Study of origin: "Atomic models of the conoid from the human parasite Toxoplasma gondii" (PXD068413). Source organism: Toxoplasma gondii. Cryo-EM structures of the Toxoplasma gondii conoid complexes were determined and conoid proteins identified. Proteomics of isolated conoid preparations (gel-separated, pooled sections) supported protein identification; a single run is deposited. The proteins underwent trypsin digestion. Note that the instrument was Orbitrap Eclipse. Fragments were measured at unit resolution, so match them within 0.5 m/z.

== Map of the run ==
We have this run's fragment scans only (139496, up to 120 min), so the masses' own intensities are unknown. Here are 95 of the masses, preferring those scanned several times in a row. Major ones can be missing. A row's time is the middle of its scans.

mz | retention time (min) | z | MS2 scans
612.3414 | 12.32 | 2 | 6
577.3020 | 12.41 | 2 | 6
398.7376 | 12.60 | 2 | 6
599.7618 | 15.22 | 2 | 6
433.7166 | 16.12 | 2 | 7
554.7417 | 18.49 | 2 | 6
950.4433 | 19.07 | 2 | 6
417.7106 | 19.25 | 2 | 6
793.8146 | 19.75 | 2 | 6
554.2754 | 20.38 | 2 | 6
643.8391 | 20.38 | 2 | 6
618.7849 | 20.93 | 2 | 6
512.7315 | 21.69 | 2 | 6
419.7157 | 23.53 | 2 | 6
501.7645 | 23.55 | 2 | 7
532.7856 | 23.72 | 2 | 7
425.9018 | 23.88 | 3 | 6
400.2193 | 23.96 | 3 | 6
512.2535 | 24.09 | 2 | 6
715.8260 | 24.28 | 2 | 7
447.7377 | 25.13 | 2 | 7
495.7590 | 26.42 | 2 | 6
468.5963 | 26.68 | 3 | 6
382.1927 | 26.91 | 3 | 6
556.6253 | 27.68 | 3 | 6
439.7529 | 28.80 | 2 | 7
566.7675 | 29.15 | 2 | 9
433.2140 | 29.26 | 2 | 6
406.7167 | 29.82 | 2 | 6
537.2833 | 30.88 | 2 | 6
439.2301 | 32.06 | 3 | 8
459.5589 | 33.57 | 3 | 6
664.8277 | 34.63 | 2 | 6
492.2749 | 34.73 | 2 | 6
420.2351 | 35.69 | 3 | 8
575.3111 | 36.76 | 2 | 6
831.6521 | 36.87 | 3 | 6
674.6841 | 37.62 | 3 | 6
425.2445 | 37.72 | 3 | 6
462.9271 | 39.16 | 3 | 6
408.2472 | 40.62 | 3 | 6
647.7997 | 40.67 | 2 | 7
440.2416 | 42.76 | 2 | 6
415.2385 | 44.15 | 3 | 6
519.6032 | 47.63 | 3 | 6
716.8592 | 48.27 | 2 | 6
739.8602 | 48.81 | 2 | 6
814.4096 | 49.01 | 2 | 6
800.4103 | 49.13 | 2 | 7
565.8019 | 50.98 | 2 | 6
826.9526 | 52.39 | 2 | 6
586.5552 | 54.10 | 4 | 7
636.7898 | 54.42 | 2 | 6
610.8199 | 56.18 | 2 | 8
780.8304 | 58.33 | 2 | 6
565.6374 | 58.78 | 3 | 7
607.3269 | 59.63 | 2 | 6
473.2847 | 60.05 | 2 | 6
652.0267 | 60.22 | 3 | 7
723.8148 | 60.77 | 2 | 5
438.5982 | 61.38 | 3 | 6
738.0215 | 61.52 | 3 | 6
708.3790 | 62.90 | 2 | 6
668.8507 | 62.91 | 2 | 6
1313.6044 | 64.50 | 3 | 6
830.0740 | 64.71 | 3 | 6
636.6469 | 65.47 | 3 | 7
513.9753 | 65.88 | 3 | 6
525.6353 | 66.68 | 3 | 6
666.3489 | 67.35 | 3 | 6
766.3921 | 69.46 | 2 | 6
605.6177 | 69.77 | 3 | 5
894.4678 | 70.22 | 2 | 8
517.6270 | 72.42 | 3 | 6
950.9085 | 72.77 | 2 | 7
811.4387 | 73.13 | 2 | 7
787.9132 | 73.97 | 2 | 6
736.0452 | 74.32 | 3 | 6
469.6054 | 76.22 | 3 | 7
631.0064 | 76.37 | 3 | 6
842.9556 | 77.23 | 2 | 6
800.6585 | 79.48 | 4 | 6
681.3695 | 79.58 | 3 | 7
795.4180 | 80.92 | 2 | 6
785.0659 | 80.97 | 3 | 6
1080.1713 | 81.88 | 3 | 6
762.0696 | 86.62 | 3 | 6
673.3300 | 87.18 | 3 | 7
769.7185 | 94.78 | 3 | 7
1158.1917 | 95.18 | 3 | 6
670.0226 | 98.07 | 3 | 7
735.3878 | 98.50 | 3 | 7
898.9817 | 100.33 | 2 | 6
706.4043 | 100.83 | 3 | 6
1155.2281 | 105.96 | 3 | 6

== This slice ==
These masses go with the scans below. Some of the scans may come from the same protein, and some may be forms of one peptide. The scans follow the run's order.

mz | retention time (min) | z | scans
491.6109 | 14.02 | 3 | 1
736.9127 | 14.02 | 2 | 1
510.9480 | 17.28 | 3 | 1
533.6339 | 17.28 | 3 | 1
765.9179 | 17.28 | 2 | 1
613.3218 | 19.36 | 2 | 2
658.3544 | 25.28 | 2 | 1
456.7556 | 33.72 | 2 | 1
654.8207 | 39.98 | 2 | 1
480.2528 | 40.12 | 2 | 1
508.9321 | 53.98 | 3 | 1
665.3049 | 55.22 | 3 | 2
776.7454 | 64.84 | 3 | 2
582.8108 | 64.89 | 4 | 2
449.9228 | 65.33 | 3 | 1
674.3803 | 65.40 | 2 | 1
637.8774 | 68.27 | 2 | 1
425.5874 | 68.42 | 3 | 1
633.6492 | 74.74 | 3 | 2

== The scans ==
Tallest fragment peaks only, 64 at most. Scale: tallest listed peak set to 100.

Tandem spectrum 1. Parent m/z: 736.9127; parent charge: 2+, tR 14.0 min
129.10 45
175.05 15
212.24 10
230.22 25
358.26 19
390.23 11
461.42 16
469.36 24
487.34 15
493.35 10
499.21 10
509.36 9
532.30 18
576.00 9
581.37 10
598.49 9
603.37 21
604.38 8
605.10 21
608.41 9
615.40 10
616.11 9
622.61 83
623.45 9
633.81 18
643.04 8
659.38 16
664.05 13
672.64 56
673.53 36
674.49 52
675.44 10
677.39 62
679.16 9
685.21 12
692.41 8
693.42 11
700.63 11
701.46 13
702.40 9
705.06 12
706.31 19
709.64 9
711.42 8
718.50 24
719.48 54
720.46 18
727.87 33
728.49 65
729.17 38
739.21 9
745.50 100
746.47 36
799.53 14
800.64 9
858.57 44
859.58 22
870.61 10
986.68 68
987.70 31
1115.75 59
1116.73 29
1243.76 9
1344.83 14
First choice: KTKEQIAAAAAAGSR
P(correct): 0.99
From: 40S ribosomal protein S25 (RPS25, S8GAY1)
Annotated peaks:
- 745.50: y9
- 622.61: y13++
- 986.68: y11
- 1115.75: y12
- 674.49: y8
- 858.57: y10
- 746.47: y9 13C
- 727.87: p-H2O++
- 987.70: y11 13C
- 1116.73: y12 13C
- 230.22: b2
- 469.36: b4-H2O
- 859.58: y10 13C
- 603.37: y7
- 358.26: b3
- 532.30: y6
- 461.42: y5
- 487.34: b4
- 799.53: b7
- 1344.83: y14
- 390.23: y4
- 675.44: y8 13C
- 615.40: b5
- 212.24: b2-H2O
- 870.61: b8
- 800.64: b7 13C
- 598.49: b5-NH3
- 1243.76: y13
- 604.38: y7 13C
- 711.42: b6-NH3

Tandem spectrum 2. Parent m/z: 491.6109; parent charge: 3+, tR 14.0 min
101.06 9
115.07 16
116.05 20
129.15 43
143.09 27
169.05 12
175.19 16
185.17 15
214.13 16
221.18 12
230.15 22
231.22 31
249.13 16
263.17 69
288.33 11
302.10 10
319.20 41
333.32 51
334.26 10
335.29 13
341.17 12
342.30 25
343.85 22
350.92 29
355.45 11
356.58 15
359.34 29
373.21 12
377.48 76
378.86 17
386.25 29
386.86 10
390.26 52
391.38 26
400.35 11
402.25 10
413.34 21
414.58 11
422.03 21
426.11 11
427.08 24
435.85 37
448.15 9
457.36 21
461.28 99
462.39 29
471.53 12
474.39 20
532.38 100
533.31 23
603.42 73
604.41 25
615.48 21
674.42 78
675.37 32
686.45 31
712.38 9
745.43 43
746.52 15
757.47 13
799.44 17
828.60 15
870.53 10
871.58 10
The same neutral mass as scan 1, in a different charge state and at about the same time. Recurring here: that scan's b7, b8, y4, y5, y6, y7, y8 and y9.
First choice: KTKEQIAAAAAAGSR
P(correct): 0.99
From: 40S ribosomal protein S25 (RPS25, S8GAY1)
Annotated peaks:
- 532.38: y6
- 461.28: y5
- 674.42: y8
- 603.42: y7
- 390.26: y4
- 745.43: y9
- 319.20: y3
- 435.85: b8++
- 675.37: y8 13C
- 231.22: y5++
- 462.39: y5 13C
- 604.41: y7 13C
- 533.31: y6 13C
- 230.15: b2
- 615.48: b5
- 799.44: b7
- 175.19: y1
- 746.52: y9 13C
- 373.21: y9++ or y4-NH3
- 471.53: b9++
- 400.35: b7++
- 302.10: y7++ or y3-NH3
- 870.53: b8

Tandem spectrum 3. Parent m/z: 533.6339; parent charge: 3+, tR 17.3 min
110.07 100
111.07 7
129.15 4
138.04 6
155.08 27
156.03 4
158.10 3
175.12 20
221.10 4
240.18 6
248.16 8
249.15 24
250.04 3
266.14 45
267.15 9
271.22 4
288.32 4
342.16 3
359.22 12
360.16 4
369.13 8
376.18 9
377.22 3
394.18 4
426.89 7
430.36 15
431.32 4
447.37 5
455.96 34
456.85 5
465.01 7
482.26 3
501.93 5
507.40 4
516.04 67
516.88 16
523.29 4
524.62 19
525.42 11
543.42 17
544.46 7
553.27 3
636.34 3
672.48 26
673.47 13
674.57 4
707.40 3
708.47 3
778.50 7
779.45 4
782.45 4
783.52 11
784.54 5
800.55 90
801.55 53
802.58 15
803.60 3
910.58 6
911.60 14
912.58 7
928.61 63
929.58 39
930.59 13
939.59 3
First choice: no confident match

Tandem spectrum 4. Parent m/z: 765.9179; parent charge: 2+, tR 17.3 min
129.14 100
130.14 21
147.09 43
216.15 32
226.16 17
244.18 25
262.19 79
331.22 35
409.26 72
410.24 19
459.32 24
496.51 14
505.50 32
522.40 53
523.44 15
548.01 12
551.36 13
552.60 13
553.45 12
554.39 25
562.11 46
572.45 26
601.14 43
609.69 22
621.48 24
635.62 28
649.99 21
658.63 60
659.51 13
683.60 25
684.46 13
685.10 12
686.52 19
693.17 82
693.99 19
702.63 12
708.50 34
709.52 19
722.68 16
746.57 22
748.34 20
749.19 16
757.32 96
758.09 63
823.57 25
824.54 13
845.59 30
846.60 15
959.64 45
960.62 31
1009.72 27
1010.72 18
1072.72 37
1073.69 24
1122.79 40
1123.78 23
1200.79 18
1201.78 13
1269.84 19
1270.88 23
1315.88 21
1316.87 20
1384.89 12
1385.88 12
First choice: SKDKLNHSVLFDK
P(correct): 0.99
From: 40S ribosomal protein S25 (RPS25, S8GAY1)
Annotated peaks:
- 129.14: y1-H2O
- 757.32: p-H2O++
- 693.17: b12++
- 262.19: y2
- 409.26: y3
- 658.63: y11++
- 522.40: y4
- 562.11: b10++
- 959.64: y8
- 147.09: y1
- 601.14: y10++
- 1122.79: b10
- 1072.72: y9
- 331.22: b3
- 708.50: y6
- 505.50: b9++
- 216.15: b2
- 960.62: y8 13C
- 845.59: y7
- 635.62: b11++
- 1009.72: b9
- 572.45: b5
- 244.18: y2-H2O
- 823.57: b7
- 554.39: b5-H2O
- 621.48: y5
- 1073.69: y9 13C
- 459.32: b4
- 1123.78: b10 13C
- 1315.88: y11
- 1316.87: y11 13C
- 410.24: y3 13C
- 709.52: y6 13C
- 686.52: b6
- 1269.84: b11
- 1200.79: y10
- 1010.72: b9 13C
- 722.68: y12++
- 523.44: y4 13C
- 846.60: y7 13C
- 1201.78: y10 13C
- 824.54: b7 13C
- 1384.89: b12
- 1385.88: b12 13C

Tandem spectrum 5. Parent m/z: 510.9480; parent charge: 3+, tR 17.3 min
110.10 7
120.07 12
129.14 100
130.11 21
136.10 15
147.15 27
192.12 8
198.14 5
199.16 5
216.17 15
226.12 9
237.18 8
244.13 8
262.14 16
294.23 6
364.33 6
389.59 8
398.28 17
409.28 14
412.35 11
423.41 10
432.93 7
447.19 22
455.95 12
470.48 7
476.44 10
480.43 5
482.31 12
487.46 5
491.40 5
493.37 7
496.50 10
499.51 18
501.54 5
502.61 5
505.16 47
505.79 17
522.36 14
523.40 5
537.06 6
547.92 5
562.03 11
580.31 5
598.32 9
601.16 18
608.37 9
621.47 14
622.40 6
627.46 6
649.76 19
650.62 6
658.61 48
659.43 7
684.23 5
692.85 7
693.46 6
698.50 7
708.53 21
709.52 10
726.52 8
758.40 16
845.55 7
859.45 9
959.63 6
Same neutral mass as scan 4, in a different charge state and at about the same time. The peaks in common include scan 4's y3, y4, y5, y6, y7, y8, y10++ and y11++.
First choice: SKDKLNHSVLFDK
P(correct): 0.99
From: 40S ribosomal protein S25 (RPS25, S8GAY1)
Annotated peaks:
- 129.14: y1-H2O
- 658.61: y11++
- 147.15: y1
- 708.53: y6
- 601.16: y10++
- 262.14: y2
- 216.17: b2
- 409.28: y3
- 522.36: y4
- 621.47: y5
- 455.95: b8++
- 482.31: y12+++
- 120.07: imm(F)
- 562.03: b10++
- 412.35: b7++
- 423.41: y7++
- 496.50: b9-H2O++
- 709.52: y6 13C
- 244.13: y2-H2O
- 845.55: y7
- 110.10: imm(H)
- 692.85: b12++
- 959.63: y8
- 622.40: y5 13C
- 537.06: y9++
- 199.16: b2-NH3
- 198.14: b2-H2O
- 480.43: y8++
- 523.40: y4 13C

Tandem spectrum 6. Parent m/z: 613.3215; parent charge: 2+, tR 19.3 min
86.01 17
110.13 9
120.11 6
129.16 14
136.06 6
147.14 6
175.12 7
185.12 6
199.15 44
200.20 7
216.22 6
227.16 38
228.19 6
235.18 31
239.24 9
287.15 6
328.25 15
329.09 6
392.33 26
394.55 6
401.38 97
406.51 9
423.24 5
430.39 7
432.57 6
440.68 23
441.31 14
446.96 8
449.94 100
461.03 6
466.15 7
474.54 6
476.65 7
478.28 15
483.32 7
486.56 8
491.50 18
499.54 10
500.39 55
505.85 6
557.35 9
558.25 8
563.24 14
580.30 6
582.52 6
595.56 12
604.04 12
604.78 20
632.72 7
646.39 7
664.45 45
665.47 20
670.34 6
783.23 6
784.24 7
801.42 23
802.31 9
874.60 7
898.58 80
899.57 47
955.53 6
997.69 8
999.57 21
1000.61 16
First choice: LITPHTVC(+57.02)ER
P(correct): 0.99
From: 40S ribosomal protein S25 (RPS25, S8GAY1)
Annotated peaks:
- 449.94: y7++
- 401.38: y6++
- 898.58: y7
- 500.39: y8++
- 899.57: y7 13C
- 664.45: y5
- 199.15: a2
- 227.16: b2
- 392.33: y6-H2O++
- 801.42: y6
- 999.57: y8
- 665.47: y5 13C
- 491.50: y8-H2O++
- 1000.61: y8 13C
- 328.25: b3
- 563.24: y4
- 802.31: y6 13C
- 110.13: imm(H)
- 175.12: y1
- 287.15: y2-NH3

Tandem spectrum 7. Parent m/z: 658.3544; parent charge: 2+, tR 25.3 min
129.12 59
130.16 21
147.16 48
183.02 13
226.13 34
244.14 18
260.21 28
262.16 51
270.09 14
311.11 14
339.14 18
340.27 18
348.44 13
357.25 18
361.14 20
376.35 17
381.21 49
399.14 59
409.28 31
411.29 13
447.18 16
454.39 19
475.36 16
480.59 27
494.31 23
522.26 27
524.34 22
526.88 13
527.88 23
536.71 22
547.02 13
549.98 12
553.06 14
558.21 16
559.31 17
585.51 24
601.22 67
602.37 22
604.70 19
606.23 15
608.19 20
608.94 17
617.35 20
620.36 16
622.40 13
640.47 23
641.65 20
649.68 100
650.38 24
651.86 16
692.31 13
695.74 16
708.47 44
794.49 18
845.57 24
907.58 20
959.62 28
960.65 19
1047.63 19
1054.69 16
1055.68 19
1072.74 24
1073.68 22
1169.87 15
Relative to scan 4, this peptide measures about 215.13 Da lighter. The peaks in common include scan 4's y2, y3, y4, y6, y7, y8, y9 and y10++. Moved by the same mass: that scan's b4 to 244.14 (b2 here), b5 to 357.25 (b3 here), b9 to 794.49 (b7 here), b10 to 907.58 (b8 here), b11 to 1054.69 (b9 here).
First choice: DKLNHSVLFDK
P(correct): 0.99
From: 40S ribosomal protein S25 (RPS25, S8GAY1)
Annotated peaks:
- 649.68: p-H2O++
- 601.22: y10++
- 129.12: y1-H2O
- 262.16: y2
- 147.16: y1
- 708.47: y6
- 226.13: b2-H2O
- 409.28: y3
- 959.62: y8
- 480.59: y8++
- 522.26: y4
- 1072.74: y9
- 845.57: y7
- 527.88: b9++ or y9-H2O++
- 907.58: b8
- 454.39: b4-NH3 or b8++
- 960.65: y8 13C
- 357.25: b3
- 244.14: b2
- 340.27: b3-NH3
- 794.49: b7
- 1054.69: b9
- 348.44: b6++

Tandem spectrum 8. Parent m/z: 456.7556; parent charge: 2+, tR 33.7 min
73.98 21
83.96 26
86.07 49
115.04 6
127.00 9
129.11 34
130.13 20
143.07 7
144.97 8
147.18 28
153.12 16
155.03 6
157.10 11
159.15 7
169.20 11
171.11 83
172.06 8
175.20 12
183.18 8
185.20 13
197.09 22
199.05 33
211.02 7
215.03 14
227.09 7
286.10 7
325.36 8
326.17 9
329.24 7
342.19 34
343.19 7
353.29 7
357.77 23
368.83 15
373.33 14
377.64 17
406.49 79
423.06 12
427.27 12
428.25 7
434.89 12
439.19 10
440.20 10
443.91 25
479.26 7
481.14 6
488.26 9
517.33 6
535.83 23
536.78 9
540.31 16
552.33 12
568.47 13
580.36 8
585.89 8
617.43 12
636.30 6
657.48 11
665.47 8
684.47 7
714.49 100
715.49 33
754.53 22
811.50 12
First choice: TPPEDILK
P(correct): 0.99
From: Rhoptry neck protein RON3 (TGRH88_043710, A0A7J6JZ28)
Annotated peaks:
- 714.49: y6
- 171.11: a2
- 406.49: y7++
- 86.07: imm(L/I)
- 129.11: y1-H2O
- 715.49: y6 13C
- 199.05: b2
- 147.18: y1
- 357.77: y6++
- 540.31: b5
- 373.33: y3
- 811.50: y7
- 617.43: y5
- 488.26: y4
- 636.30: b6-NH3

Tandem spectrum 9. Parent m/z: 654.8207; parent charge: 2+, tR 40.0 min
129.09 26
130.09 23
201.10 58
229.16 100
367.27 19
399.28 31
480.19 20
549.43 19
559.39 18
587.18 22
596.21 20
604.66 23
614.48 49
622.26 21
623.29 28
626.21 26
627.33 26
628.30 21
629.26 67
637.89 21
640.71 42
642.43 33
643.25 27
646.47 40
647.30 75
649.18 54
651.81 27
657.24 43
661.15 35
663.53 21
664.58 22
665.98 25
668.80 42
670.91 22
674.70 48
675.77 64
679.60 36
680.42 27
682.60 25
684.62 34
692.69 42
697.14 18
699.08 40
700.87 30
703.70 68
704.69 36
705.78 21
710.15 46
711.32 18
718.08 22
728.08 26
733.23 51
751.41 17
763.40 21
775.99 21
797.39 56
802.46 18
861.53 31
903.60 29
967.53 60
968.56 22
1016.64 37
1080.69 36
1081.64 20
First choice: VELGLSTEDAM(+15.99)K
P(correct): 0.99
From: Rhoptry neck protein RON3 (TGRH88_043710, A0A7J6JZ28)
Annotated peaks:
- 229.16: b2
- 967.53: y9
- 201.10: a2
- 797.39: y7
- 1080.69: y10
- 399.28: b4
- 129.09: y1-H2O
- 968.56: y9 13C
- 480.19: y4
- 1081.64: y10 13C

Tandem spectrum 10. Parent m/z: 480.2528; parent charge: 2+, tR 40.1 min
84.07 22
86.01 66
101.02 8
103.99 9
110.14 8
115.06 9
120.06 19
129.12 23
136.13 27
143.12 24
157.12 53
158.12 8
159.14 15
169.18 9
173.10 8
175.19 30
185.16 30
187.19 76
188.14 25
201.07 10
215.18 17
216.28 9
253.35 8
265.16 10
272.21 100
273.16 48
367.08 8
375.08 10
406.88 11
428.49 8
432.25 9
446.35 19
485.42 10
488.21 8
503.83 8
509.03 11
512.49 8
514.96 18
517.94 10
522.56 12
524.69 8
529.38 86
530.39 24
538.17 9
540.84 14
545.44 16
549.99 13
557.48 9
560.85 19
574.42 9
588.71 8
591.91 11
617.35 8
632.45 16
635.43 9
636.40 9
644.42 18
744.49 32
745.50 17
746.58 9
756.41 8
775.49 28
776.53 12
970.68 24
First choice: ALMDPSLGR
P(correct): 0.85
Alternative assignments: something else (confidence 0.15)
From: Rhoptry neck protein RON3 (TGRH88_043710, A0A7J6JZ28)
Annotated peaks:
- 529.38: y5
- 86.01: imm(L/I)
- 157.12: a2 or y1-H2O
- 175.19: y1
- 185.16: b2
- 775.49: y7
- 530.39: y5 13C
- 644.42: y6
- 215.18: y2-NH3
- 776.53: y7 13C
- 103.99: imm(M)
- 432.25: y4

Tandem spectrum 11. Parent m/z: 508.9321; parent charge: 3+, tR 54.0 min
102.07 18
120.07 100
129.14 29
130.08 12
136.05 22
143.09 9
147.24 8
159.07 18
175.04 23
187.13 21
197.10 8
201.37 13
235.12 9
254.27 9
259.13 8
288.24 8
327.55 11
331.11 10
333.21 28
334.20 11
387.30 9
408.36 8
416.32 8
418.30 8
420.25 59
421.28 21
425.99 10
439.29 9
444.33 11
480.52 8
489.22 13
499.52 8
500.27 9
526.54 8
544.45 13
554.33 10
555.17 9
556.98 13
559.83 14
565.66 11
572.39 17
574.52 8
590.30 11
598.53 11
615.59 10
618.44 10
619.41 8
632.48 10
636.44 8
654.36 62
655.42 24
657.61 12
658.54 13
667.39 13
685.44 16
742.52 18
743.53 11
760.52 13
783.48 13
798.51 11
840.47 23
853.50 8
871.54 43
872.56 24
First choice: KIWGSLGEFSSGTR
P(correct): 0.99
From: Rhoptry neck protein RON3 (TGRH88_043710, A0A7J6JZ28)
Annotated peaks:
- 120.07: imm(F)
- 654.36: y6
- 420.25: y4
- 871.54: b8
- 333.21: y3
- 655.42: y6 13C
- 872.56: b8 13C
- 175.04: y1
- 840.47: y8
- 421.28: y4 13C
- 159.07: imm(W)
- 742.52: b7
- 572.39: b5
- 685.44: b6
- 783.48: y7
- 743.53: b7 13C
- 554.33: b5-H2O
- 254.27: y5++
- 853.50: b8-H2O
- 636.44: y6-H2O
- 259.13: y2-NH3

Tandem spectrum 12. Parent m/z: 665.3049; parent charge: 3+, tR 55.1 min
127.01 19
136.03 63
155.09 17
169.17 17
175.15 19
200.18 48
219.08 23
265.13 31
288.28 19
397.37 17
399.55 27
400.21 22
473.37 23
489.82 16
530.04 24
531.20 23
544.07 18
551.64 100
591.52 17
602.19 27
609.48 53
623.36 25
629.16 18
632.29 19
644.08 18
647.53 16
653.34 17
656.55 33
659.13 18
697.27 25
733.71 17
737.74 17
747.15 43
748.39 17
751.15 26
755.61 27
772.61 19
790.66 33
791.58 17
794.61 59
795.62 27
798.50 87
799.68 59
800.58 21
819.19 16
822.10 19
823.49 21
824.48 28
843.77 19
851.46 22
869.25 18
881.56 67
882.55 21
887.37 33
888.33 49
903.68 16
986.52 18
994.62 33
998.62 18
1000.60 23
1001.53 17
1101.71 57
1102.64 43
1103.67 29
First choice: C(+57.02)EDM(+15.99)YTALIGSQPDIHK
P(correct): 0.99
From: Rhoptry neck protein RON3 (TGRH88_043710, A0A7J6JZ28)
Annotated peaks:
- 881.56: y8
- 136.03: imm(Y)
- 609.48: y5
- 994.62: y9
- 887.37: b7
- 790.66: b14-H2O++
- 824.48: y7
- 697.27: b5-H2O
- 882.55: y8 13C
- 869.25: b7-H2O
- 397.37: y3

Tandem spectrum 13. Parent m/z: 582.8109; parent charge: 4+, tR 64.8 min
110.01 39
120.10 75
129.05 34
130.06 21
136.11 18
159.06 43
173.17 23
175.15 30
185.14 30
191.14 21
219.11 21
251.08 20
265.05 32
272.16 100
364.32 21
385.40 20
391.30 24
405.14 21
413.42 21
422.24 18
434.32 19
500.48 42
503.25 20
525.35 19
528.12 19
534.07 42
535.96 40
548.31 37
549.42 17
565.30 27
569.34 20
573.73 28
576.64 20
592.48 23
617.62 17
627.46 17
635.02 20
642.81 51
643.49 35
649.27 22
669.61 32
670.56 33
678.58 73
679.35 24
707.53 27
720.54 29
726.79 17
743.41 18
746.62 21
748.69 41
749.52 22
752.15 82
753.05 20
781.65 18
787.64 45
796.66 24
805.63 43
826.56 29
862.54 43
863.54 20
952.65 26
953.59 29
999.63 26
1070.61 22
First choice: LKQQAWAFATLAHNSLNSATR
P(correct): 0.99
From: Rhoptry neck protein RON3 (TGRH88_043710, A0A7J6JZ28)
Annotated peaks:
- 752.15: y14++
- 120.10: imm(F)
- 678.58: y13++
- 642.81: y12++
- 787.64: y15++
- 862.54: y8
- 159.06: imm(W)
- 500.48: y9++
- 748.69: y7
- 535.96: y10++
- 110.01: imm(H)
- 548.31: y5
- 175.15: y1
- 826.56: b7
- 573.73: b10++
- 999.63: y9
- 592.48: y11++
- 1070.61: y10
- 749.52: y7 13C
- 569.34: b5
- 863.54: y8 13C
- 434.32: y4
- 549.42: y5 13C

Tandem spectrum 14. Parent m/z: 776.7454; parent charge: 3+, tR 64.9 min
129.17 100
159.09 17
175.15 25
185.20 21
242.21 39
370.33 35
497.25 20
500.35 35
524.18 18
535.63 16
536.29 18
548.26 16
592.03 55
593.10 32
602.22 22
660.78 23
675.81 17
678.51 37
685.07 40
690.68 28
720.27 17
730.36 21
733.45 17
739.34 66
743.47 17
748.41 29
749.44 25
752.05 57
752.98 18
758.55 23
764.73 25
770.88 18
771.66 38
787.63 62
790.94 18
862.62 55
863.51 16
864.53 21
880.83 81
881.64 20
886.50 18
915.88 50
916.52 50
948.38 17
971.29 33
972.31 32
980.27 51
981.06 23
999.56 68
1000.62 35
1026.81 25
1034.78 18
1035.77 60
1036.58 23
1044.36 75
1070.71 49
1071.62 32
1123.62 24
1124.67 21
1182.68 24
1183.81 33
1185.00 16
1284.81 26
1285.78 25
The same neutral mass as scan 13, in a different charge state and at about the same time. Shared peaks include scan 13's y7, y8, y9, y9++, y10, y13++, y14++ and y15++.
First choice: LKQQAWAFATLAHNSLNSATR
P(correct): 0.99
From: Rhoptry neck protein RON3 (TGRH88_043710, A0A7J6JZ28)
Annotated peaks:
- 880.83: y16++
- 1044.36: y19++
- 999.56: y9
- 739.34: y20+++
- 787.63: y15++
- 752.05: y14++
- 862.62: y8
- 980.27: y18++
- 915.88: y17++
- 1070.71: y10
- 242.21: b2
- 678.51: y13++
- 370.33: b3
- 1000.62: y9 13C
- 500.35: y9++
- 1183.81: y11
- 1071.62: y10 13C
- 748.41: y7
- 1284.81: y12
- 1285.78: y12 13C
- 175.15: y1
- 730.36: y7-H2O
- 770.88: p-H2O+++
- 790.94: b14++
- 159.09: imm(W)
- 948.38: b17++
- 548.26: y5
- 863.51: y8 13C
- 1185.00: y11 13C

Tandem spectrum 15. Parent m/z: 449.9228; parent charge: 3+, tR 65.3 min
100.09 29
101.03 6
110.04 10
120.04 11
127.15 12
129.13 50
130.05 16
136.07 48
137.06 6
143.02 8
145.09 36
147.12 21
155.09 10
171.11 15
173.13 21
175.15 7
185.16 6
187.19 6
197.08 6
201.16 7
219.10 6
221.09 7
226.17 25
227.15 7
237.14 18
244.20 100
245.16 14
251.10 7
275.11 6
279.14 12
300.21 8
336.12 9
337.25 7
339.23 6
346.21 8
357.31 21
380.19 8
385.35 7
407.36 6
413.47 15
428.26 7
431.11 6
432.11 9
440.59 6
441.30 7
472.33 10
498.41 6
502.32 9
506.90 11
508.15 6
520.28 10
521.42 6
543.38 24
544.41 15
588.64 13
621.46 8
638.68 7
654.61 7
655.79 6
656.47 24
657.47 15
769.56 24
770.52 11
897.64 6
First choice: ATYDKLLADIPK
P(correct): 0.99
From: 40S ribosomal protein S25 (RPS25, S8GAY1)
Annotated peaks:
- 244.20: y2
- 129.13: y1-H2O
- 136.07: imm(Y)
- 145.09: a2
- 226.17: y2-H2O or b4++
- 769.56: y7
- 656.47: y6
- 543.38: y5
- 357.31: y3
- 173.13: b2
- 147.12: y1
- 588.64: y10++
- 770.52: y7 13C
- 506.90: y9++
- 155.09: b2-H2O
- 472.33: y4
- 336.12: b3
- 300.21: y8+++
- 385.35: y7++
- 897.64: y8

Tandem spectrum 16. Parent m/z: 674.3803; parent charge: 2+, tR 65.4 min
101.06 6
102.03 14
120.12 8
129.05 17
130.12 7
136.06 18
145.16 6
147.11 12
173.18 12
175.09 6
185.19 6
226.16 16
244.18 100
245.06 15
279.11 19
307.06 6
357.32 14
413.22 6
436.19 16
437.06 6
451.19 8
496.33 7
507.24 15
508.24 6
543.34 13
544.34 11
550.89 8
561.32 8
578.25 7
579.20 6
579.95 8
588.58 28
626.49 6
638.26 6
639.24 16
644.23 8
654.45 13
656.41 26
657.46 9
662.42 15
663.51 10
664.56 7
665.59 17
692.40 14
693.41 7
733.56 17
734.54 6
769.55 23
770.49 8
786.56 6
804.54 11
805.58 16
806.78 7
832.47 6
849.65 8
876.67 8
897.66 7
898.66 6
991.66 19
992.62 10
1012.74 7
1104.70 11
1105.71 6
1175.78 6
Same neutral mass as scan 15, at another charge and at about the same time. Shared peaks include scan 15's y1, y2, y3, y5, y6, y7, y8 and y10++.
First choice: ATYDKLLADIPK
P(correct): 0.99
From: 40S ribosomal protein S25 (RPS25, S8GAY1)
Annotated peaks:
- 244.18: y2
- 588.58: y10++
- 656.41: y6
- 769.55: y7
- 991.66: b9
- 136.06: imm(Y)
- 665.59: p-H2O++
- 805.58: b7
- 226.16: y2-H2O
- 357.32: y3
- 692.40: b6
- 543.34: y5
- 147.11: y1
- 173.18: b2
- 1104.70: b10
- 992.62: b9 13C
- 657.46: y6 13C
- 451.19: b4
- 561.32: b5-H2O
- 876.67: b8
- 770.49: y7 13C
- 693.41: b6 13C
- 1012.74: y9
- 897.66: y8
- 496.33: b9++
- 1175.78: y10
- 1105.71: b10 13C
- 145.16: a2

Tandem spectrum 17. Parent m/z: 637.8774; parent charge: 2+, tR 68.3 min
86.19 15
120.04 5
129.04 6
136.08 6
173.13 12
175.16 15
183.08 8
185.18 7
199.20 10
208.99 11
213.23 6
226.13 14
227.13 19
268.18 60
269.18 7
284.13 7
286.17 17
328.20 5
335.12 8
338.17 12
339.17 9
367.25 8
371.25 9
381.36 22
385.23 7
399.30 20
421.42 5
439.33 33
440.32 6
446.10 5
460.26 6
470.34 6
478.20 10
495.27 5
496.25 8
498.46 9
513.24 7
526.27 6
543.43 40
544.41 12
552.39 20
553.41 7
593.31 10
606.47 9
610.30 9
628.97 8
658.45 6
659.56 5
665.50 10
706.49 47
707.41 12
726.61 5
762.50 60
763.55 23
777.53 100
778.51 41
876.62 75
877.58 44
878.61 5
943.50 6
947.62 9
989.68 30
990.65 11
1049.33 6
First choice: ATLLVAYPASIR
P(correct): 0.99
From: Rhoptry neck protein RON3 (TGRH88_043710, A0A7J6JZ28)
Annotated peaks:
- 777.53: y7
- 876.62: y8
- 268.18: b3-H2O
- 706.49: y6
- 877.58: y8 13C
- 778.51: y7 13C
- 543.43: y5
- 989.68: y9
- 381.36: b4-H2O
- 399.30: b4
- 286.17: b3
- 175.16: y1
- 86.19: imm(L/I)
- 173.13: b2
- 544.41: y5 13C
- 707.41: y6 13C
- 990.65: y9 13C
- 498.46: b5
- 628.97: p-H2O++
- 136.08: imm(Y)
- 470.34: a5

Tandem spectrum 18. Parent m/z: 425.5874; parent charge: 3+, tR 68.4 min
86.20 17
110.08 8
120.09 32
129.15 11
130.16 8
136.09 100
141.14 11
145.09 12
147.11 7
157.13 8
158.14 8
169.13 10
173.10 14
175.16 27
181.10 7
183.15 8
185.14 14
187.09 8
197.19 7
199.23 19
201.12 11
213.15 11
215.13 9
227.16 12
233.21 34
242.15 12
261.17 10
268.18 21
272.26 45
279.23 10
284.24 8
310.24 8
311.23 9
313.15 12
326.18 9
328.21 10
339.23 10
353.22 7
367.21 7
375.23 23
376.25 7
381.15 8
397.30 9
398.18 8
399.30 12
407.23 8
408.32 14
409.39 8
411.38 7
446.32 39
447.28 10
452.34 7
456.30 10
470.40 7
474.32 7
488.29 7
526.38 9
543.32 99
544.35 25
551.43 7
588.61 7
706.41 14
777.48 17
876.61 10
Same neutral mass as scan 17, at another charge and at about the same time. Recurring here: that scan's b2, b4, y1, y5, y6, y7 and y8.
First choice: ATLLVAYPASIR
P(correct): 0.99
From: Rhoptry neck protein RON3 (TGRH88_043710, A0A7J6JZ28)
Annotated peaks:
- 136.09: imm(Y)
- 543.32: y5
- 272.26: y5++
- 446.32: y4
- 175.16: y1
- 544.35: y5 13C
- 375.23: y3
- 268.18: b3-H2O
- 86.20: imm(L/I)
- 777.48: y7
- 173.10: b2
- 706.41: y6
- 145.09: a2
- 399.30: b4
- 876.61: y8
- 447.28: y4 13C
- 158.14: y1-NH3
- 157.13: y1-H2O
- 367.21: b7++
- 470.40: a5
- 376.25: y3 13C

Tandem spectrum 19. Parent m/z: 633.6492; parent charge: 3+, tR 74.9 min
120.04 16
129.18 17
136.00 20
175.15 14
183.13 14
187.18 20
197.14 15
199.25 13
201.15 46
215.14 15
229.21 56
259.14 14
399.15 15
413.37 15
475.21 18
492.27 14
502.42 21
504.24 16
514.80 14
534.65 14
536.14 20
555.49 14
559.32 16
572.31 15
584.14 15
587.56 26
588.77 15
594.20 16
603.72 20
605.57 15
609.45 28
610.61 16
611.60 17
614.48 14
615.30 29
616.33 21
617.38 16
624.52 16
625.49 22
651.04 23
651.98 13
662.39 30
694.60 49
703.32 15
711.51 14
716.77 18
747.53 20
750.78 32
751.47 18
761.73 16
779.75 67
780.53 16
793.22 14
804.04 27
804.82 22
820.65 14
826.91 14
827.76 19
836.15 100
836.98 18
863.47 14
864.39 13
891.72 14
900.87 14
First choice: VELGLSTEDAM(+15.99)KFWTR
P(correct): 0.99
From: Rhoptry neck protein RON3 (TGRH88_043710, A0A7J6JZ28)
Annotated peaks:
- 836.15: y14++
- 779.75: y13++
- 229.21: b2
- 694.60: y11++
- 201.15: a2
- 750.78: y12++
- 609.45: y4
- 651.04: y10++
- 120.04: imm(F)
- 399.15: b4
- 175.15: y1
- 259.14: y2-NH3

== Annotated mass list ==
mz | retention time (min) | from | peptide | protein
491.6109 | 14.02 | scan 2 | KTKEQIAAAAAAGSR | RPS25
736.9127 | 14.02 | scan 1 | KTKEQIAAAAAAGSR | RPS25
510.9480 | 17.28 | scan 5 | SKDKLNHSVLFDK | RPS25
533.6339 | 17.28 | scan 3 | unknown | -
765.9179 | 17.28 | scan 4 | SKDKLNHSVLFDK | RPS25
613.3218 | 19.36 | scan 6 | LITPHTVC(+57.02)ER | RPS25
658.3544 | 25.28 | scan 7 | DKLNHSVLFDK | RPS25
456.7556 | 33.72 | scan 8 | TPPEDILK | Rhoptry neck protein RON3 (A0A7J6JZ28)
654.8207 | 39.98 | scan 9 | VELGLSTEDAM(+15.99)K | Rhoptry neck protein RON3 (A0A7J6JZ28)
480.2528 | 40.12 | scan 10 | ALMDPSLGR | Rhoptry neck protein RON3 (A0A7J6JZ28)
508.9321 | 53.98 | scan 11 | KIWGSLGEFSSGTR | Rhoptry neck protein RON3 (A0A7J6JZ28)
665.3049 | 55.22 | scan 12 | C(+57.02)EDM(+15.99)YTALIGSQPDIHK | Rhoptry neck protein RON3 (A0A7J6JZ28)
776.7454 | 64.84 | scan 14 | LKQQAWAFATLAHNSLNSATR | Rhoptry neck protein RON3 (A0A7J6JZ28)
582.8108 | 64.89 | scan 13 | LKQQAWAFATLAHNSLNSATR | Rhoptry neck protein RON3 (A0A7J6JZ28)
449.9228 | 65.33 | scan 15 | ATYDKLLADIPK | RPS25
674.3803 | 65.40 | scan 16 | ATYDKLLADIPK | RPS25
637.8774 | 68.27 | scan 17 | ATLLVAYPASIR | Rhoptry neck protein RON3 (A0A7J6JZ28)
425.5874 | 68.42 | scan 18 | ATLLVAYPASIR | Rhoptry neck protein RON3 (A0A7J6JZ28)
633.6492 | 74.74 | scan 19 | VELGLSTEDAM(+15.99)KFWTR | Rhoptry neck protein RON3 (A0A7J6JZ28)

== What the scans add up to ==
- Scans 1, 2, 4, 5, 6, 7, 15 and 16: 5 peptides of 40S ribosomal protein S25 (RPS25, S8GAY1). These scans cover residues 60-74, 85-109 and 112-121 of its 161 residues.
- Scans 8, 9, 10, 11, 12, 13, 14, 17, 18 and 19: 8 peptides of Rhoptry neck protein RON3 (TGRH88_043710, A0A7J6JZ28). These scans cover residues 1151-1159, 1175-1188, 1243-1250, 1402-1413, 1468-1483 and 1796-1833 of its 1958 residues.